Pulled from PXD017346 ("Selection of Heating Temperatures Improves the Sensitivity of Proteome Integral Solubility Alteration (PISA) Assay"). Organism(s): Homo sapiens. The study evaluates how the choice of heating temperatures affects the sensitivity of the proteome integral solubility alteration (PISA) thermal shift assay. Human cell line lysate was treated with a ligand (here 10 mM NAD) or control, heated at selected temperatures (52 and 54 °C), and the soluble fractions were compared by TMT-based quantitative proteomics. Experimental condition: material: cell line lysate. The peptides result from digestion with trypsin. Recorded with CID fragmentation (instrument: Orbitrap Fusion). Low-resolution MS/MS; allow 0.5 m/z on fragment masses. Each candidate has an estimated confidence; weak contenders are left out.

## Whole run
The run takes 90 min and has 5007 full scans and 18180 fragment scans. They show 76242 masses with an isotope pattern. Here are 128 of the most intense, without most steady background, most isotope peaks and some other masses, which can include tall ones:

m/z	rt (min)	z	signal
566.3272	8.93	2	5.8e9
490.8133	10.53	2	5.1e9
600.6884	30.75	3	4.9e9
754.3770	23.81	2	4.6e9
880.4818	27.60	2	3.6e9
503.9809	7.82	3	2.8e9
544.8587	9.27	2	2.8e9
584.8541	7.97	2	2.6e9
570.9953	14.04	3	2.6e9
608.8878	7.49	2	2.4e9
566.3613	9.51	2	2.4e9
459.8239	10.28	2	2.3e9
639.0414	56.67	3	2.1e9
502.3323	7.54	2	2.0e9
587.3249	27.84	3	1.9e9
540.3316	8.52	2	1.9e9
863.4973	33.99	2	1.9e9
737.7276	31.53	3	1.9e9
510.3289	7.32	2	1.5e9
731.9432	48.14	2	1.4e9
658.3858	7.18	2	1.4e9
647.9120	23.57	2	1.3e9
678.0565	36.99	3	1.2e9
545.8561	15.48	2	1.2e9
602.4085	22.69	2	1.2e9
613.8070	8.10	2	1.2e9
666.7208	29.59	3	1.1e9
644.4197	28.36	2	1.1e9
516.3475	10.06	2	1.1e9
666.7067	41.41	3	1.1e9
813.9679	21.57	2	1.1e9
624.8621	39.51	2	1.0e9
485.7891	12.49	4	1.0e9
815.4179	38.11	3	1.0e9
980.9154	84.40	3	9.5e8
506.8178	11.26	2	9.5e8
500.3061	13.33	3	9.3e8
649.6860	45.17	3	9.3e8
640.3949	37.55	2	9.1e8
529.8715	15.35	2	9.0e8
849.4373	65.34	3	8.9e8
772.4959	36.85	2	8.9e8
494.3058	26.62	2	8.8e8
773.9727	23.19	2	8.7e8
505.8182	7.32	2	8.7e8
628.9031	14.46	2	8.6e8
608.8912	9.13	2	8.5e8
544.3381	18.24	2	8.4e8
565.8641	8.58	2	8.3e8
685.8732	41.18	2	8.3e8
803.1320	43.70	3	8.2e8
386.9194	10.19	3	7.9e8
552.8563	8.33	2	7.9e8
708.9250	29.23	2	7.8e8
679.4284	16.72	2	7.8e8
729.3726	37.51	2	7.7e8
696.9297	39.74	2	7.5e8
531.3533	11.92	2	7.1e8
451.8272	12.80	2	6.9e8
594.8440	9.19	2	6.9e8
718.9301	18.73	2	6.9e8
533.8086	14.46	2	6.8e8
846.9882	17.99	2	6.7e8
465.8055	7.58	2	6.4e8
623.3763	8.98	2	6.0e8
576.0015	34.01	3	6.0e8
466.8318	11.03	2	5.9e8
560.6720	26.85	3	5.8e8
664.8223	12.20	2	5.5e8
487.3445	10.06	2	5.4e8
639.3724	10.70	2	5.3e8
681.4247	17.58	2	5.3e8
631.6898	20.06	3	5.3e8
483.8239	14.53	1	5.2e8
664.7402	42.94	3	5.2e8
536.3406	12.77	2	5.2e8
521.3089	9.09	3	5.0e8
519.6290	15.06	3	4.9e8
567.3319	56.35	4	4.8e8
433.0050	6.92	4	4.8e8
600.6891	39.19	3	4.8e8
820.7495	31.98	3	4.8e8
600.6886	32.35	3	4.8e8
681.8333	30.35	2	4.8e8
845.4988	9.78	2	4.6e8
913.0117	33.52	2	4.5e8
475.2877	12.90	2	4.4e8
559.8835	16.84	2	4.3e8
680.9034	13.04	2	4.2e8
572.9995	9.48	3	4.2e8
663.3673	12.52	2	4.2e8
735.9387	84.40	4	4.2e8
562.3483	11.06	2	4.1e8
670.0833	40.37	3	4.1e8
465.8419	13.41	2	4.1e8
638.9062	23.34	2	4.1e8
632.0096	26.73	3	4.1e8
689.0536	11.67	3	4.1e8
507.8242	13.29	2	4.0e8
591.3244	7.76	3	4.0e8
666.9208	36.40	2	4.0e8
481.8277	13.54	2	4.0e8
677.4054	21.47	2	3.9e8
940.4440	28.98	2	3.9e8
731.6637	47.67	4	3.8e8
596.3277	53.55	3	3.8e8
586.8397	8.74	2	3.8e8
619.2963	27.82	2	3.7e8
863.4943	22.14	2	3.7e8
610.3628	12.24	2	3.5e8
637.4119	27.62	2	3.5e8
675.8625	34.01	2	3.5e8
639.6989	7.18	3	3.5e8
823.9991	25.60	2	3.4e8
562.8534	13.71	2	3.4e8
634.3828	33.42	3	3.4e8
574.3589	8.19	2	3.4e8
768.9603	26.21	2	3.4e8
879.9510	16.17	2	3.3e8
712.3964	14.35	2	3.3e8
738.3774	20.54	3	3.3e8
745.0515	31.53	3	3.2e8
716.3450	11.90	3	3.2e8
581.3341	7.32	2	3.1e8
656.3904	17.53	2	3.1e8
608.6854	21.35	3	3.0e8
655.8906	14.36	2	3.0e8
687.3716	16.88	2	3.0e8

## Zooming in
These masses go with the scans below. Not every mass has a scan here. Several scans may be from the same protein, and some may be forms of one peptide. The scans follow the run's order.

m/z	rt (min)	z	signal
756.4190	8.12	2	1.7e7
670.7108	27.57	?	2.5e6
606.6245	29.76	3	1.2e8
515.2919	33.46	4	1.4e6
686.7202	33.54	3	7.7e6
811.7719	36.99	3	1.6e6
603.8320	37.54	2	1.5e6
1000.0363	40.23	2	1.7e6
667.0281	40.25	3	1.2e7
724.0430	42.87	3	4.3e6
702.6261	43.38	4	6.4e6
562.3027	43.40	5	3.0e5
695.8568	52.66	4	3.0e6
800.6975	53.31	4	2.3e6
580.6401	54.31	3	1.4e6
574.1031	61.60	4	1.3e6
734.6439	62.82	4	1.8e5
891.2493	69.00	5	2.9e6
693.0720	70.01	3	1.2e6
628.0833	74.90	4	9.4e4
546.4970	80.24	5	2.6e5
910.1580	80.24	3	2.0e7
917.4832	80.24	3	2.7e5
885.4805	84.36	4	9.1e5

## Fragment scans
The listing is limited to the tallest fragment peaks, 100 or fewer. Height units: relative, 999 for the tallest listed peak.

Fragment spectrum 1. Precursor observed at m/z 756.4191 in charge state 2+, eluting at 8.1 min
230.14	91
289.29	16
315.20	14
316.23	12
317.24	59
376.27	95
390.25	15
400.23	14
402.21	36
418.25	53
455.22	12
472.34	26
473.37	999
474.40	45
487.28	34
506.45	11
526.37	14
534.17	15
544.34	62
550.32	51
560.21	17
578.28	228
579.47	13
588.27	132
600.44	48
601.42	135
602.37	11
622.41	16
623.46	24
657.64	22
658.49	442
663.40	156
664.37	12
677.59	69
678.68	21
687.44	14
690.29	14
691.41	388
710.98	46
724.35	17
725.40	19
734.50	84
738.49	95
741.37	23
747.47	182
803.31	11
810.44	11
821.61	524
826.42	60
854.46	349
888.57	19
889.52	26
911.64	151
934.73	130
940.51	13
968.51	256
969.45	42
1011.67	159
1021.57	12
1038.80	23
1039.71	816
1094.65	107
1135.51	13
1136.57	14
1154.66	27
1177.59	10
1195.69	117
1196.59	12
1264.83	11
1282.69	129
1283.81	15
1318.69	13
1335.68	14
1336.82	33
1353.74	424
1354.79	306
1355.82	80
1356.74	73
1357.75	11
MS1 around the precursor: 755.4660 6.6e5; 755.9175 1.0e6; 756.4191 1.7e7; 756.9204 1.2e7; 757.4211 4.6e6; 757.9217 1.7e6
Assignment: (+229.16)-STC(+57.02)IYGGAPK(+229.16) - secure
Source protein: Probable ATP-dependent RNA helicase DDX5 (DDX5, P17844) (or a close relative)
Assignments: {"317.24": "b1", "376.27": "y1", "418.25": "b2", "473.37": "y2", "474.40": "y2 M+1", "544.34": "y3", "550.32": "a3", "578.28": "b3", "579.47": "b3 M+1", "601.42": "y4", "602.37": "y4 M+1", "658.49": "y5", "663.40": "a4", "691.41": "b4", "747.47": "precursor-H2O++", "821.61": "y6", "826.42": "a5", "854.46": "b5", "911.64": "b6", "934.73": "y7", "968.51": "b7", "969.45": "b7 M+1", "1039.71": "b8", "1094.65": "y8", "1136.57": "b9", "1195.69": "y9", "1196.59": "y9 M+1"}

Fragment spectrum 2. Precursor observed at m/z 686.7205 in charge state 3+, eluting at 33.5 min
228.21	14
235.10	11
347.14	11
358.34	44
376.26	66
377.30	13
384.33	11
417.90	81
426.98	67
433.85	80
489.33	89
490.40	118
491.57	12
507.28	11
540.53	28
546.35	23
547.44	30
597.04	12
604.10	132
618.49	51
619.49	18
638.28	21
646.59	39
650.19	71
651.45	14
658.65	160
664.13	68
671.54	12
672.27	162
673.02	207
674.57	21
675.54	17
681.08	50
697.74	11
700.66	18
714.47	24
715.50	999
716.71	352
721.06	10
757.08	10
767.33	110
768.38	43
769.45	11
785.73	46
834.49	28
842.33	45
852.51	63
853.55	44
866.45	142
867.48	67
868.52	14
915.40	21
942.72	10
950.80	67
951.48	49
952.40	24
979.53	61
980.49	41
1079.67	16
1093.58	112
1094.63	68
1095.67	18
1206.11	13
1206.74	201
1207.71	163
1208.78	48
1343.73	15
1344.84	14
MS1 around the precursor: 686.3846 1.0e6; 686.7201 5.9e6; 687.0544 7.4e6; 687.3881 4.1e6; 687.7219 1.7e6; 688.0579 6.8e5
Assignment: (+229.16)-GGYMEVINLHPEIK(+229.16) - secure
Source protein: Alanine aminotransferase 2 (GPT2, Q8TD30)
Assignments: {"376.26": "y1", "377.30": "y1 M+1", "417.90": "y5-H2O++", "426.98": "y5++", "433.85": "b6++", "489.33": "y2", "490.40": "b7++", "507.28": "b3", "540.53": "y7++", "547.44": "b8++", "604.10": "b9++", "618.49": "y3", "619.49": "y3 M+1", "638.28": "b4", "646.59": "y9++", "672.27": "b10++", "715.50": "y4", "767.33": "b5", "768.38": "b5 M+1", "834.49": "y5-H2O", "852.51": "y5", "853.55": "y5 M+1", "866.45": "b6", "867.48": "b6 M+1", "979.53": "b7", "980.49": "b7 M+1", "1079.67": "y7", "1093.58": "b8", "1094.63": "b8 M+1", "1206.74": "b9", "1207.71": "b9 M+1", "1343.73": "b10", "1344.84": "b10 M+1"}

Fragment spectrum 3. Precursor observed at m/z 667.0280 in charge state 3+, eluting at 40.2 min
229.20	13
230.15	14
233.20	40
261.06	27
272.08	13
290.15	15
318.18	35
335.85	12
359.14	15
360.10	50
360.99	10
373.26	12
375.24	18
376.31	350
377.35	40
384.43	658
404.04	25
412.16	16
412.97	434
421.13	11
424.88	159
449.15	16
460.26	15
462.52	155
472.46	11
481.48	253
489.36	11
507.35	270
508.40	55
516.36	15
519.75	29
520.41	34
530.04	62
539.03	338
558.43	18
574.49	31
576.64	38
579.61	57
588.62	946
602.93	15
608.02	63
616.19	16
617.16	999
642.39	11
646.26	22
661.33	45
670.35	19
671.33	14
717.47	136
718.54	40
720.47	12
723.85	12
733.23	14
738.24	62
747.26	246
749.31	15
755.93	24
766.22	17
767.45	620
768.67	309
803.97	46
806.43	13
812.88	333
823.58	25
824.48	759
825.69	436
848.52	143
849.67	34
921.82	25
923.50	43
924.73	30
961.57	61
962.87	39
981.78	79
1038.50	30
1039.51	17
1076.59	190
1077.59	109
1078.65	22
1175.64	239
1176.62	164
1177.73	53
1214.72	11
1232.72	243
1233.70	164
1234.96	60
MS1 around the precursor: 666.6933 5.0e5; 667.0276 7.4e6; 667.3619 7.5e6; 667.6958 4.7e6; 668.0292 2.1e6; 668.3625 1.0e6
Assignment: (+229.16)-ETSGLMLDVGPYMK(+229.16) - secure
Source protein: Phospholysine phosphohistidine inorganic pyrophosphate phosphatase (LHPP, Q9H008)
Assignments: {"376.31": "y1", "377.35": "y1 M+1", "384.43": "y4++", "412.97": "y5++", "424.88": "b6++", "462.52": "y6++", "481.48": "b7++", "507.35": "y2", "508.40": "y2 M+1", "519.75": "y7++", "539.03": "b8++", "576.64": "y8++", "588.62": "b9++", "608.02": "b10-H2O++", "617.16": "b10++", "717.47": "b5", "718.54": "b5 M+1", "747.26": "b12++", "767.45": "y4", "812.88": "b13++", "824.48": "y5", "848.52": "b6", "849.67": "b6 M+1", "923.50": "y6", "961.57": "b7", "1038.50": "y7", "1039.51": "y7 M+1", "1076.59": "b8", "1077.59": "b8 M+1", "1175.64": "b9", "1176.62": "b9 M+1", "1232.72": "b10", "1233.70": "b10 M+1"}

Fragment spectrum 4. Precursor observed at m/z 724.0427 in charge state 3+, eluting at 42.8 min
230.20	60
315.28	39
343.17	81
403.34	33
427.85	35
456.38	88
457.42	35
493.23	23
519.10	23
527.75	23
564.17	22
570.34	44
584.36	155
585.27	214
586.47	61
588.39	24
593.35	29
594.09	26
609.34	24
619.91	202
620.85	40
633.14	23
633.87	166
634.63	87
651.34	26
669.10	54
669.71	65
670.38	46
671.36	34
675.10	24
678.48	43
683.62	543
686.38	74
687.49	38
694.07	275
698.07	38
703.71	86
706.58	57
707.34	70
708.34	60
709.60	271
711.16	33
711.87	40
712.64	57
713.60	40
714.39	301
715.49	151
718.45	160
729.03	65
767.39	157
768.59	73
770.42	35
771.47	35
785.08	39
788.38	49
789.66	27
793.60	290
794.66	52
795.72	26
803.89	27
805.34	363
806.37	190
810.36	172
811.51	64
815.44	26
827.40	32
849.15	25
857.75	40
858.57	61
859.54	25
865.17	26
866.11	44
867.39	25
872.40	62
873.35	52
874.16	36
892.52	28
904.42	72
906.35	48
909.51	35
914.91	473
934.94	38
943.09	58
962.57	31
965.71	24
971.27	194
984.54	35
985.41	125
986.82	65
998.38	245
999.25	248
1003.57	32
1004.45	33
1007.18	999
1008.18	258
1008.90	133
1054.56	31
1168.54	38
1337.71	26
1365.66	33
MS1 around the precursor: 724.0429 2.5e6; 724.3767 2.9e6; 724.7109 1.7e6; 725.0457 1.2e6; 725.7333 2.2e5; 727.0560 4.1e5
Assignment: not identified

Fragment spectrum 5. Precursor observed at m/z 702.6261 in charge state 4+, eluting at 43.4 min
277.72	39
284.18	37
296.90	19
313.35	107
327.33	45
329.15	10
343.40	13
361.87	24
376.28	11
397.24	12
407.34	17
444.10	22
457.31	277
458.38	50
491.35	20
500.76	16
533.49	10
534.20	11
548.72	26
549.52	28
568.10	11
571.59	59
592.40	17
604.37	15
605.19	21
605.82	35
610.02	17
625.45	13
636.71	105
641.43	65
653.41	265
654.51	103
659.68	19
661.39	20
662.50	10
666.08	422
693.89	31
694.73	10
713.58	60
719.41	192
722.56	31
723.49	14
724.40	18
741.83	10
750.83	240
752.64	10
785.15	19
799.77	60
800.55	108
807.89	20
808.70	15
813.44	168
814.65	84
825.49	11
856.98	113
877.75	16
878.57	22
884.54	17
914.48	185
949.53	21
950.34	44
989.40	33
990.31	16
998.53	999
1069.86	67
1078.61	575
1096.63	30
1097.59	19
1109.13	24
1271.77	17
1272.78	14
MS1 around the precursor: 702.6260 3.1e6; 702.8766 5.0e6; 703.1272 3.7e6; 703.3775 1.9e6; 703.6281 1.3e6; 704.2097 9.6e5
Assignment: (+229.16)-INPVC(+57.02)PADLVIDHSIQVDFNRR - secure
Source protein: Cytoplasmic aconitate hydratase (ACO1, P21399)
Assignments: {"313.35": "y2-H2O", "457.31": "b2", "458.38": "b2 M+1", "571.59": "y14+++", "636.71": "y10++", "653.41": "b4", "654.51": "b4 M+1", "666.08": "y17+++", "693.89": "y11++", "719.41": "y18+++", "750.83": "y12++", "799.77": "y13++", "813.44": "b5", "914.48": "y15++", "949.53": "y16++", "1096.63": "b8", "1097.59": "b8 M+1"}

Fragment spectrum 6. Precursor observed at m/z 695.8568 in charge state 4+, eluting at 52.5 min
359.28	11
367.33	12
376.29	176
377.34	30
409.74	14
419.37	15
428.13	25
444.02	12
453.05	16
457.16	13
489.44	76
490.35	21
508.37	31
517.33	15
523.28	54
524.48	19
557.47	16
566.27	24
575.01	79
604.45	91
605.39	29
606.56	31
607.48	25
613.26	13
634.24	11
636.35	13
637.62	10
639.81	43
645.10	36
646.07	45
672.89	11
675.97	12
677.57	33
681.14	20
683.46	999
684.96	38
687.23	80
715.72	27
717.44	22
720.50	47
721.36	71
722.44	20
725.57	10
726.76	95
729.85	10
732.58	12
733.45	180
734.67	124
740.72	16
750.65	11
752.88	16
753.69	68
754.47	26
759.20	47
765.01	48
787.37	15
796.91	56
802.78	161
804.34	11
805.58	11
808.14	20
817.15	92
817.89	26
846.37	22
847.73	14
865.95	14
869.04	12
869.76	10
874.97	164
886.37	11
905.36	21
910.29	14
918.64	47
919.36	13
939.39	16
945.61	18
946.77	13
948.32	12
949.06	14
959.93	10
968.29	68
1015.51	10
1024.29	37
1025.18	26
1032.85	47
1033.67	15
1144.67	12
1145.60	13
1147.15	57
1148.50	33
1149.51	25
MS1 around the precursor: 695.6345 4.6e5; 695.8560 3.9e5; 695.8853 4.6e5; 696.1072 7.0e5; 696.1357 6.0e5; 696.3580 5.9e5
Assignment: (+229.16)-DFNDPSQDPDFTQVVELDLK(+229.16) - secure
Source protein: Cytoplasmic aconitate hydratase (ACO1, P21399)
Assignments: {"376.29": "y1", "377.34": "y1 M+1", "489.44": "y2", "490.35": "y2 M+1", "604.45": "y3", "605.39": "y3 M+1", "717.44": "y4", "721.36": "b4", "722.44": "b4 M+1", "817.15": "y12++", "874.97": "y13++", "905.36": "b6", "918.64": "b14++", "1148.50": "b8", "1149.51": "b8 M+1"}

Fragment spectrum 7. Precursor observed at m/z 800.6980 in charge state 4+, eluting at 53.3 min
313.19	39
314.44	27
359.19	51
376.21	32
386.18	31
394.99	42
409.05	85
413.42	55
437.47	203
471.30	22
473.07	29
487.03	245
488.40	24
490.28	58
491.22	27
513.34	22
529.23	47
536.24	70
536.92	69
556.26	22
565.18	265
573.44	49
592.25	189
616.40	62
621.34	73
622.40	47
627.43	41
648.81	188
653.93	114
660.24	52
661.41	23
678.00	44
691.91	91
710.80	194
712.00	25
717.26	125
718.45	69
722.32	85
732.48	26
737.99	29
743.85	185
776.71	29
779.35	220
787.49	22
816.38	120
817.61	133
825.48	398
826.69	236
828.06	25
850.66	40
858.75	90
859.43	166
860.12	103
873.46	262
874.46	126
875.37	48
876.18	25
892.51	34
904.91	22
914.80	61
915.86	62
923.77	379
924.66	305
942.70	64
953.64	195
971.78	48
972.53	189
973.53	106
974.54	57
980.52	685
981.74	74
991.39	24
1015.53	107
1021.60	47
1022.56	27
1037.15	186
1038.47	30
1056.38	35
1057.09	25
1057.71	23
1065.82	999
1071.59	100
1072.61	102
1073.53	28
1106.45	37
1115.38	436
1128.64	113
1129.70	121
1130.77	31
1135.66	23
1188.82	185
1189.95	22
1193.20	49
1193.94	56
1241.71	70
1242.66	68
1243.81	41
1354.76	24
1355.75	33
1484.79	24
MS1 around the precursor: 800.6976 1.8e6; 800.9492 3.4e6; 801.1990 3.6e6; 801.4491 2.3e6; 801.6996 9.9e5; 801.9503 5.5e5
Assignment: (+229.16)-ANNMGVGVVGIIEC(+57.02)NFLK(+229.16)PTHNK(+229.16) - secure
Source protein: MORC family CW-type zinc finger protein 3 (MORC3, Q14149)
Assignments: {"376.21": "y1", "437.47": "b7++", "487.03": "b8++", "490.28": "y2", "529.23": "b3", "627.43": "y3", "653.93": "y12+++", "660.24": "b4", "661.41": "b4 M+1", "678.00": "b12++", "710.80": "y14+++", "717.26": "b5", "718.45": "b5 M+1", "743.85": "y15+++", "816.38": "b6", "825.48": "y5", "873.46": "b7", "874.46": "b7 M+1", "923.77": "y11++", "972.53": "b8", "973.53": "b8 M+1", "980.52": "y12++", "1071.59": "b9", "1128.64": "b10", "1241.71": "b11", "1242.66": "b11 M+1", "1354.76": "b12", "1355.75": "b21++"}

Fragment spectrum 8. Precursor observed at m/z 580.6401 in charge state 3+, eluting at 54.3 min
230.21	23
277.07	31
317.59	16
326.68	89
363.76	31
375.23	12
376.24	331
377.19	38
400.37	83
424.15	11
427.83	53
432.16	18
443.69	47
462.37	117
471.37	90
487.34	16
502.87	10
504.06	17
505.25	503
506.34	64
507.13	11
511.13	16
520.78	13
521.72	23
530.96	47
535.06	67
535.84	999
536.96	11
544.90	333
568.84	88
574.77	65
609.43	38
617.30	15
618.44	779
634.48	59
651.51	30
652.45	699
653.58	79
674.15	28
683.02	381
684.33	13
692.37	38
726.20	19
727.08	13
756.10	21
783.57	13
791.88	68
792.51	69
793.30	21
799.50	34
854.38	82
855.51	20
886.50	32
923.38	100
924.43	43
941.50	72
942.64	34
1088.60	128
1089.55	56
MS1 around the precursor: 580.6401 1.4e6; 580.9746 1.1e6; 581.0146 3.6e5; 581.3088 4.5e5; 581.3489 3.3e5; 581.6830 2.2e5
Assignment: (+229.16)-SDFFQSFFEK(+229.16) - secure
Source protein: Poly(A) polymerase gamma (PAPOLG, Q9BWT3)
Assignments: {"326.68": "y3++", "376.24": "y1", "377.19": "y1 M+1", "400.37": "y4++", "427.83": "b5++", "443.69": "y5++", "462.37": "b6-H2O++", "471.37": "b6++", "505.25": "y2", "506.34": "y2 M+1", "535.84": "b7-H2O++", "544.90": "b7++", "574.77": "precursor-H2O+++", "609.43": "b8-H2O++", "618.44": "b8++", "634.48": "y3-H2O", "652.45": "y3", "653.58": "y3 M+1", "683.02": "b9++", "799.50": "y4", "854.38": "b5", "855.51": "b5 M+1", "886.50": "y5", "923.38": "b6-H2O", "941.50": "b6", "942.64": "b6 M+1", "1088.60": "b7", "1089.55": "b7 M+1"}

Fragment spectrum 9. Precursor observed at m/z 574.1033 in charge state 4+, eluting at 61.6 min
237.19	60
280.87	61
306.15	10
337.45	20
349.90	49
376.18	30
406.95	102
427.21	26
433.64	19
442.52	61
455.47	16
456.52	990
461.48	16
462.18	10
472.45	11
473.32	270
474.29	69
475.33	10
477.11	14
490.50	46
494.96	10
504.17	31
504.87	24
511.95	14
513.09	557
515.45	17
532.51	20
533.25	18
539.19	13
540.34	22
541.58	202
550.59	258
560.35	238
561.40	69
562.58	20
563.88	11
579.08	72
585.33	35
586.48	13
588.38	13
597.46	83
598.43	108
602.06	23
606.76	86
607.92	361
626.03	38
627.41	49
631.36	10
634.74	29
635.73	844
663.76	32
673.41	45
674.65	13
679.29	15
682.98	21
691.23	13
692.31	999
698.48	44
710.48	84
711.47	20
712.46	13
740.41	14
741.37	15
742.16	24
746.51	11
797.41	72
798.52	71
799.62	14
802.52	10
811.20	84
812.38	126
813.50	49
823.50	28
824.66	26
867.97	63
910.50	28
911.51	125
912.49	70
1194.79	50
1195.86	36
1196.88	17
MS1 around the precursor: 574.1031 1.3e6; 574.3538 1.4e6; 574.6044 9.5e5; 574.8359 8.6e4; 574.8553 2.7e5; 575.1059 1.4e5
Assignment: (+229.16)-INAGLNVIGIPSEIISPK(+229.16) - secure
Source protein: Pyruvate dehydrogenase phosphatase regulatory subunit, mitochondrial (PDPR, Q8NCN5)
Assignments: {"237.19": "y2++", "280.87": "y3++", "376.18": "y1", "406.95": "b6++", "456.52": "b7++", "473.32": "y2", "474.29": "y2 M+1", "513.09": "b8++", "541.58": "b9++", "550.59": "y8++", "560.35": "y3", "561.40": "y3 M+1", "585.33": "b4", "586.48": "b4 M+1", "606.76": "y9++", "635.73": "y10++", "673.41": "y4", "692.31": "y11++", "698.48": "b5", "811.20": "b14++", "812.38": "b6", "813.50": "b6 M+1", "911.51": "b7", "912.49": "b7 M+1", "1194.79": "b10", "1195.86": "b10 M+1"}

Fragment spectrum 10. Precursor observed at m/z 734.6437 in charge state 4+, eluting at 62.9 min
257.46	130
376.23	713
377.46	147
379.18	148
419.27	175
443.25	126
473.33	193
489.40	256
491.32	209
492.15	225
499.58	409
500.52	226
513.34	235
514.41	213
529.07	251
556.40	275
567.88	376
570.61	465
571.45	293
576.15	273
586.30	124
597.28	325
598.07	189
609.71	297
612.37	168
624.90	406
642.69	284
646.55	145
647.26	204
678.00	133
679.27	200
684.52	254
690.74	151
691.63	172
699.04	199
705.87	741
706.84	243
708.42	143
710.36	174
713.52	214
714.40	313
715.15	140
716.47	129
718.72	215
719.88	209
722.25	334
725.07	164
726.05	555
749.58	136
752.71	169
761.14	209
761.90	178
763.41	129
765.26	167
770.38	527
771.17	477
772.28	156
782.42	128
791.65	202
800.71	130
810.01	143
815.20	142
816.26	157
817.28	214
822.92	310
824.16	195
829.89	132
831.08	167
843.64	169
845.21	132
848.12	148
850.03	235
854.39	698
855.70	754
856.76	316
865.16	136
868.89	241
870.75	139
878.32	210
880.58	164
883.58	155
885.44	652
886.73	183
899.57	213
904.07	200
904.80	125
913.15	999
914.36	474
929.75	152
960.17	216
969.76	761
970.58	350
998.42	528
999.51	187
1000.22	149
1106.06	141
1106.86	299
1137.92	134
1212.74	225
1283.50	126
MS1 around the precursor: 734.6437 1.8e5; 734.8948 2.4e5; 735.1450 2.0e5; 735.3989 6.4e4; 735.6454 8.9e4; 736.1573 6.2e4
Assignment: (+229.16)-GYFC(+57.02)QLIDGLEYLHSQGIVHK(+229.16) - secure
Source protein: Serine/threonine-protein kinase STK11 (STK11, Q15831)
Assignments: {"376.23": "y1", "513.34": "y2", "567.88": "y8++", "570.61": "y13+++", "597.28": "b3", "612.37": "y3", "699.04": "b10++", "705.87": "y10++", "763.41": "b11++", "770.38": "y11++", "782.42": "y5", "845.21": "b12++", "854.39": "b20+++", "855.70": "y13++", "885.44": "b5", "913.15": "y14++", "969.76": "y15++ or b14++", "998.42": "b6", "999.51": "b6 M+1", "1106.06": "b17++", "1283.50": "b9"}

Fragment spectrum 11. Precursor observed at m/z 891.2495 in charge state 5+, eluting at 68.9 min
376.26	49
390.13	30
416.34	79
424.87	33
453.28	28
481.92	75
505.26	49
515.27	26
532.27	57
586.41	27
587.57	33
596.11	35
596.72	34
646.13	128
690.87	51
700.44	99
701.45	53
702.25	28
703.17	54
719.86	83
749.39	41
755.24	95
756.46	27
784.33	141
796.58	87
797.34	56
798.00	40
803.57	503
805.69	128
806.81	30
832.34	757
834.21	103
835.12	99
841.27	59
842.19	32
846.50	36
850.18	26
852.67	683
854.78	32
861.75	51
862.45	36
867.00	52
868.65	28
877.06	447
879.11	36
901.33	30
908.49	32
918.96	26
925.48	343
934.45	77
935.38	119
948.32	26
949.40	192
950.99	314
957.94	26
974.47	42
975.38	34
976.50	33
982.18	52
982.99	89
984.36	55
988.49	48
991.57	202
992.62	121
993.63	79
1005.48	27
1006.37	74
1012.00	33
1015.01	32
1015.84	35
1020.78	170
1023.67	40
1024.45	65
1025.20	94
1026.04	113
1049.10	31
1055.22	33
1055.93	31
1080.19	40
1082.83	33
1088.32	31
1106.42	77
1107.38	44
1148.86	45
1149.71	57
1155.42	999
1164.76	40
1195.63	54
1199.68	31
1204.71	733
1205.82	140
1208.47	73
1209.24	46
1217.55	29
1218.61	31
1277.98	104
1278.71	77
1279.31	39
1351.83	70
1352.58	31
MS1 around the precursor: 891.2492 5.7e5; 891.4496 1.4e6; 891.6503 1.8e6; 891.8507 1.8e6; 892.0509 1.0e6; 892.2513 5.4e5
Assignment: (+229.16)-ATIANMC(+57.02)PEYGATAAFFPVDEVSITYLVQTGRDEEK(+229.16) - secure
Source protein: Cytoplasmic aconitate hydratase (ACO1, P21399)
Assignments: {"376.26": "y1", "505.26": "y2", "515.27": "b3", "586.41": "b4", "646.13": "y9++", "700.44": "b5", "701.45": "b5 M+1", "749.39": "y4", "784.33": "y11++", "803.57": "y19+++ or a6", "805.69": "b13++", "991.57": "b7", "992.62": "b7 M+1", "1025.20": "y26+++", "1155.42": "y18++", "1217.55": "b9", "1277.98": "y20++"}

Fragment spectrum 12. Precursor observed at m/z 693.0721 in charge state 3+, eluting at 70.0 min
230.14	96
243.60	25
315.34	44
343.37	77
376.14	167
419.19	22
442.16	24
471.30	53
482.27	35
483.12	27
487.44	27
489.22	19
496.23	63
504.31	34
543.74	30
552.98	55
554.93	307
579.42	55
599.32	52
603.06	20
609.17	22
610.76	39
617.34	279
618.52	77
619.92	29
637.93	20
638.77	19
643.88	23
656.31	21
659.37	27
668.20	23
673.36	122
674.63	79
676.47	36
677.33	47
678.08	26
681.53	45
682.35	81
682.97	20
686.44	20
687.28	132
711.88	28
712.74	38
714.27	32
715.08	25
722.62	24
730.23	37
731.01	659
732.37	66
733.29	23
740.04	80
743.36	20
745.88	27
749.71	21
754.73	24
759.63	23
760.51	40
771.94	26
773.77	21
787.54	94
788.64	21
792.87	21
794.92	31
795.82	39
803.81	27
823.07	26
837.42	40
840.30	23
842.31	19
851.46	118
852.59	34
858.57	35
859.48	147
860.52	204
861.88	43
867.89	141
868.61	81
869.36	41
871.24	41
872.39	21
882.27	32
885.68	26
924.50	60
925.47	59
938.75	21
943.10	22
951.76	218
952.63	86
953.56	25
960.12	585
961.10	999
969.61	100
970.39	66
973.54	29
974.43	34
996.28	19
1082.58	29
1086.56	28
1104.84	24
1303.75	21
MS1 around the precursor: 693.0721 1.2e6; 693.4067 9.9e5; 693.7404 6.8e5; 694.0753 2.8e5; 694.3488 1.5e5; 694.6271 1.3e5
Assignment: (+229.16)-IQQLQEILQDLQK(+229.16) with a sodium ion in place of a proton (+21.982 Da); the site is not settled - probable
Source protein: Ankycorbin (RAI14, Q9P0K7)
Assignments: {"376.14": "y1", "471.30": "b2", "504.31": "y2", "617.34": "y3", "618.52": "y3 M+1", "673.36": "b9++", "687.28": "precursor-H2O+++", "731.01": "b10++", "732.37": "y4", "733.29": "y4 M+1", "740.04": "y10++", "787.54": "b11++", "851.46": "b12++", "860.52": "y5", "867.89": "y12++"}

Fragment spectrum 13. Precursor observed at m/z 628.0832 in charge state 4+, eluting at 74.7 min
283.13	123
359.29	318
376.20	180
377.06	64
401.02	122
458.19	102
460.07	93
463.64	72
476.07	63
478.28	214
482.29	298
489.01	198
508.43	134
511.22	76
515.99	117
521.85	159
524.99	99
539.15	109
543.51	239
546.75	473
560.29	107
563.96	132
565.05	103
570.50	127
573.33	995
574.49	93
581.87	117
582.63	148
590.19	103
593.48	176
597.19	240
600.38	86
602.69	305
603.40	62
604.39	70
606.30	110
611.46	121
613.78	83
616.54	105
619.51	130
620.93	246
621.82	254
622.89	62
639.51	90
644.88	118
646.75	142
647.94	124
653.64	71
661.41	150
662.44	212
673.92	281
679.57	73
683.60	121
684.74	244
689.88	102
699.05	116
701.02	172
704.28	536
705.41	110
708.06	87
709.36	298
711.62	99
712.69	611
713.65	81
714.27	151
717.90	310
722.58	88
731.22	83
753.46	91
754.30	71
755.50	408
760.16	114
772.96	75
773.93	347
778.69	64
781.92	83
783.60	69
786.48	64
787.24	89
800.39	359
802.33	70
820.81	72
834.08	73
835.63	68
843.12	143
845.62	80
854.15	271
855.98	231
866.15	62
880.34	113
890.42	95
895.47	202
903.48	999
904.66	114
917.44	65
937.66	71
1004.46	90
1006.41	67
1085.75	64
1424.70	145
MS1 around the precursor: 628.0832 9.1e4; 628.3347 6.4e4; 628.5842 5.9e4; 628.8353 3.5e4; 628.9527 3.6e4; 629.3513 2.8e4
Assignment: (+229.16)-PVLNFYEANFPANVMDVIAR - secure
Source protein: Probable ATP-dependent RNA helicase DDX5 (DDX5, P17844)
Assignments: {"359.29": "y3", "458.19": "y4", "511.22": "a3", "539.15": "b3", "543.51": "y10++", "546.75": "b7++", "573.33": "y5", "574.49": "y5 M+1", "673.92": "y12++", "704.28": "y6", "705.41": "y6 M+1", "709.36": "y13++", "712.69": "b10++", "773.93": "y14++", "786.48": "y7-NH3", "800.39": "b5", "854.15": "b13++", "903.48": "b14++", "917.44": "y8", "1085.75": "y10", "1424.70": "b10"}

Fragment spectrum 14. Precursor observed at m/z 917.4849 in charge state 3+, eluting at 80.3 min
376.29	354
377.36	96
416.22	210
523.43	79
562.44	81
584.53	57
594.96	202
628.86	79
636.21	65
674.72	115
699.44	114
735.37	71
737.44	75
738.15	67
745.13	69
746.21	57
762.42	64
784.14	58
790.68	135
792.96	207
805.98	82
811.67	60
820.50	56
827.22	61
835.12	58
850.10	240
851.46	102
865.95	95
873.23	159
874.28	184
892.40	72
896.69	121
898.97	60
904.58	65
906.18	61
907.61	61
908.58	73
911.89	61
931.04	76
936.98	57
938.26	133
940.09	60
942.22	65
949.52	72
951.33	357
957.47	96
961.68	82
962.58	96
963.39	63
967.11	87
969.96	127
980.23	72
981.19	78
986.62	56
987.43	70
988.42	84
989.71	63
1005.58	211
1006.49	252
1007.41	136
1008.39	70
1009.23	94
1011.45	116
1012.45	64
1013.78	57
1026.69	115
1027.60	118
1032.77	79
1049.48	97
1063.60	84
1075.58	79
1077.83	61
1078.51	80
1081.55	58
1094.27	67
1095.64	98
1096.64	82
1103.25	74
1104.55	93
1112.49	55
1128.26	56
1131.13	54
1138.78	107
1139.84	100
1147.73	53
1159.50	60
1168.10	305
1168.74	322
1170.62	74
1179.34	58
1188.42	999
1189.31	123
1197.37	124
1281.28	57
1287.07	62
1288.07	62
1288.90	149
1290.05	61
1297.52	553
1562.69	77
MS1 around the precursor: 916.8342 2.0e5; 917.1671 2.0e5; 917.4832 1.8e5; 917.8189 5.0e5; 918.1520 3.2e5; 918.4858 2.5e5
Assignment: unidentified

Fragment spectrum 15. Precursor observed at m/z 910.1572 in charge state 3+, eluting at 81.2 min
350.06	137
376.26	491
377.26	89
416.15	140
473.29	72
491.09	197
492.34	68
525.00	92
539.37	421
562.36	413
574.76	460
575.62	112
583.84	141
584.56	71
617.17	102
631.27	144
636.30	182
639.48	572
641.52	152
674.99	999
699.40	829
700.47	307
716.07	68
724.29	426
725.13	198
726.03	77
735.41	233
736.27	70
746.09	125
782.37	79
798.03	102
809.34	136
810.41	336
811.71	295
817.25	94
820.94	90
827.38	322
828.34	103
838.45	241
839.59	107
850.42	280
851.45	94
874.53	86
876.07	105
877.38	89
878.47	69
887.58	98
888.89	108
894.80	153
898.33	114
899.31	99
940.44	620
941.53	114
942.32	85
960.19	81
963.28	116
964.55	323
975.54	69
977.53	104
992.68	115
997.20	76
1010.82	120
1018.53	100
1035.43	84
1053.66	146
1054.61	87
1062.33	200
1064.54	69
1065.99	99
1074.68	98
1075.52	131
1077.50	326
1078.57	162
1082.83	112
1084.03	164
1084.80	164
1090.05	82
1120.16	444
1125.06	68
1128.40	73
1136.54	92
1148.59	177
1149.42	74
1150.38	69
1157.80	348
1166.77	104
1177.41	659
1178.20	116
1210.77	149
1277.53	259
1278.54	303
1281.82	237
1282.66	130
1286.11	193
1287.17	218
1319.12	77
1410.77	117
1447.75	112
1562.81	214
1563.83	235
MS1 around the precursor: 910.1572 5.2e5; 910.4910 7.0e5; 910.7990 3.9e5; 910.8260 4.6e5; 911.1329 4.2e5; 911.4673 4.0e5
Assignment: (+229.16)-ADGYVDNLAEAVDLLLQHADK(+229.16) - secure
Source protein: Phospholysine phosphohistidine inorganic pyrophosphate phosphatase (LHPP, Q9H008)
Assignments: {"376.26": "y1", "377.26": "y1 M+1", "416.15": "b2", "539.37": "b8++", "562.36": "y3", "574.76": "b9++", "583.84": "y8++", "636.30": "b4", "639.48": "b10++", "641.52": "y9++", "674.99": "b11++", "699.40": "y4", "700.47": "y4 M+1", "724.29": "b12++", "735.41": "b5", "736.27": "b5 M+1", "810.41": "y20+++ or y5-NH3", "827.38": "y5", "828.34": "y5 M+1", "838.45": "b14++", "850.42": "b6", "851.45": "b6 M+1", "940.44": "y6", "941.53": "y6 M+1", "964.55": "b7", "1053.66": "y7", "1054.61": "y7 M+1", "1077.50": "b8", "1078.57": "b8 M+1", "1084.03": "b18++", "1148.59": "b9", "1149.42": "b9 M+1", "1166.77": "y8", "1177.41": "b20++", "1277.53": "b10", "1281.82": "y9", "1282.66": "y9 M+1", "1447.75": "b12", "1562.81": "b13", "1563.83": "y12-NH3"}

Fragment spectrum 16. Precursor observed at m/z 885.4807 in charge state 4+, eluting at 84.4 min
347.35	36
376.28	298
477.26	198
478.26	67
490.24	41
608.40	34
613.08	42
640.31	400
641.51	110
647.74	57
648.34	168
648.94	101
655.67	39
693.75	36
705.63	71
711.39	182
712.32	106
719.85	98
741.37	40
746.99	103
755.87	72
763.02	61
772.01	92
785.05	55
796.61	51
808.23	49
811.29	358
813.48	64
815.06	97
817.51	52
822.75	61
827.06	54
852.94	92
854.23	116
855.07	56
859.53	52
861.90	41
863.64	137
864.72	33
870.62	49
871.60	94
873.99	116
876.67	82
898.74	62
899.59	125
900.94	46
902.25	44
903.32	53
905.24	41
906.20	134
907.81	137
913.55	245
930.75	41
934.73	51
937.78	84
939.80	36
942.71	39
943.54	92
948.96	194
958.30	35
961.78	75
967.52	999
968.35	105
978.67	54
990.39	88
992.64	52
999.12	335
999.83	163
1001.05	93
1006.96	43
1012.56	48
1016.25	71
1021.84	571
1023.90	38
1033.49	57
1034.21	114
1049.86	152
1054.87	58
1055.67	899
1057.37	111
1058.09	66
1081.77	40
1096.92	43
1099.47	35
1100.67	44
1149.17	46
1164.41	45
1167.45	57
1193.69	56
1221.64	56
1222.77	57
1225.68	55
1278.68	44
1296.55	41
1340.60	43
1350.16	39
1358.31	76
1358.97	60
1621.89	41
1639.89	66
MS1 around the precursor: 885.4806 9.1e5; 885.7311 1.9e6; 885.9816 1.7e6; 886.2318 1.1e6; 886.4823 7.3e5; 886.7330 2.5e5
Assignment: (+229.16)-AVILDLLQEALTESGLTSQDIDC(+57.02)IAYTK(+229.16) - probable
Source protein: tRNA N6-adenosine threonylcarbamoyltransferase (OSGEP, Q9NPF4)
Assignments: {"376.28": "y1", "477.26": "y2", "478.26": "y2 M+1", "608.40": "b4-H2O", "640.31": "y3", "648.34": "b10++", "711.39": "y4", "712.32": "y4 M+1", "741.37": "b5", "772.01": "y11++", "863.64": "b14++", "907.81": "y14++", "948.96": "b16++", "967.52": "b7", "968.35": "b7 M+1", "999.12": "b17++", "1099.47": "y7", "1222.77": "y20++", "1358.31": "b23++", "1621.89": "b13-NH3"}

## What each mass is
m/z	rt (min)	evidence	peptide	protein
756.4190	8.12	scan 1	(+229.16)-STC(+57.02)IYGGAPK(+229.16)	DDX5 (or a close relative)
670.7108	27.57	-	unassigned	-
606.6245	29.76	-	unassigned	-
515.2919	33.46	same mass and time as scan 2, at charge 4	(+229.16)-GGYMEVINLHPEIK(+229.16)	GPT2
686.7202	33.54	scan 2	(+229.16)-GGYMEVINLHPEIK(+229.16)	GPT2
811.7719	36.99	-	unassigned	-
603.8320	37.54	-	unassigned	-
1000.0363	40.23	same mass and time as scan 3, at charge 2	(+229.16)-ETSGLMLDVGPYMK(+229.16)	LHPP
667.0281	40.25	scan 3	(+229.16)-ETSGLMLDVGPYMK(+229.16)	LHPP
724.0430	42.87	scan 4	unassigned	-
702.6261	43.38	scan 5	(+229.16)-INPVC(+57.02)PADLVIDHSIQVDFNRR	ACO1
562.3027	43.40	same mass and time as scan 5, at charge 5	(+229.16)-INPVC(+57.02)PADLVIDHSIQVDFNRR	ACO1
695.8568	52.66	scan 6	(+229.16)-DFNDPSQDPDFTQVVELDLK(+229.16)	ACO1
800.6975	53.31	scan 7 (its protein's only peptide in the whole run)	(+229.16)-ANNMGVGVVGIIEC(+57.02)NFLK(+229.16)PTHNK(+229.16)	MORC3 (rests on one peptide)
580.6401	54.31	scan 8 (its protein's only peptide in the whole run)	(+229.16)-SDFFQSFFEK(+229.16)	PAPOLG (rests on one peptide)
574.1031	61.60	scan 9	(+229.16)-INAGLNVIGIPSEIISPK(+229.16)	PDPR
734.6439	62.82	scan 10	(+229.16)-GYFC(+57.02)QLIDGLEYLHSQGIVHK(+229.16)	STK11
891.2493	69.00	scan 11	(+229.16)-ATIANMC(+57.02)PEYGATAAFFPVDEVSITYLVQTGRDEEK(+229.16)	ACO1
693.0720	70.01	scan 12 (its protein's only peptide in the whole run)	(+229.16)-IQQLQEILQDLQK(+229.16), carrying a sodium ion in place of a proton (+21.982 Da) at an undetermined site	RAI14 (rests on one peptide)
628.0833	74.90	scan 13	(+229.16)-PVLNFYEANFPANVMDVIAR	DDX5
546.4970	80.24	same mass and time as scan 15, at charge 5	(+229.16)-ADGYVDNLAEAVDLLLQHADK(+229.16)	LHPP
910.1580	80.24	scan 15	(+229.16)-ADGYVDNLAEAVDLLLQHADK(+229.16)	LHPP
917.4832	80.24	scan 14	unassigned	-
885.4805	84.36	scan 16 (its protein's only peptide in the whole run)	(+229.16)-AVILDLLQEALTESGLTSQDIDC(+57.02)IAYTK(+229.16)	OSGEP (rests on one peptide)

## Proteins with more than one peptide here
- Scans 1 and 13: 2 peptides of Probable ATP-dependent RNA helicase DDX5 (DDX5, P17844). These scans cover residues 92-111 and 198-207 of its 614 residues. 1 of the peptides could also come from a close relative.
- Scans 3 and 15: 2 peptides of Phospholysine phosphohistidine inorganic pyrophosphate phosphatase (LHPP, Q9H008). These scans cover residues 161-174 and 250-270 of its 270 residues.
- Scans 5, 6 and 11: 3 peptides of Cytoplasmic aconitate hydratase (ACO1, P21399). These scans cover residues 114-135, 294-329 and 345-364 of its 889 residues.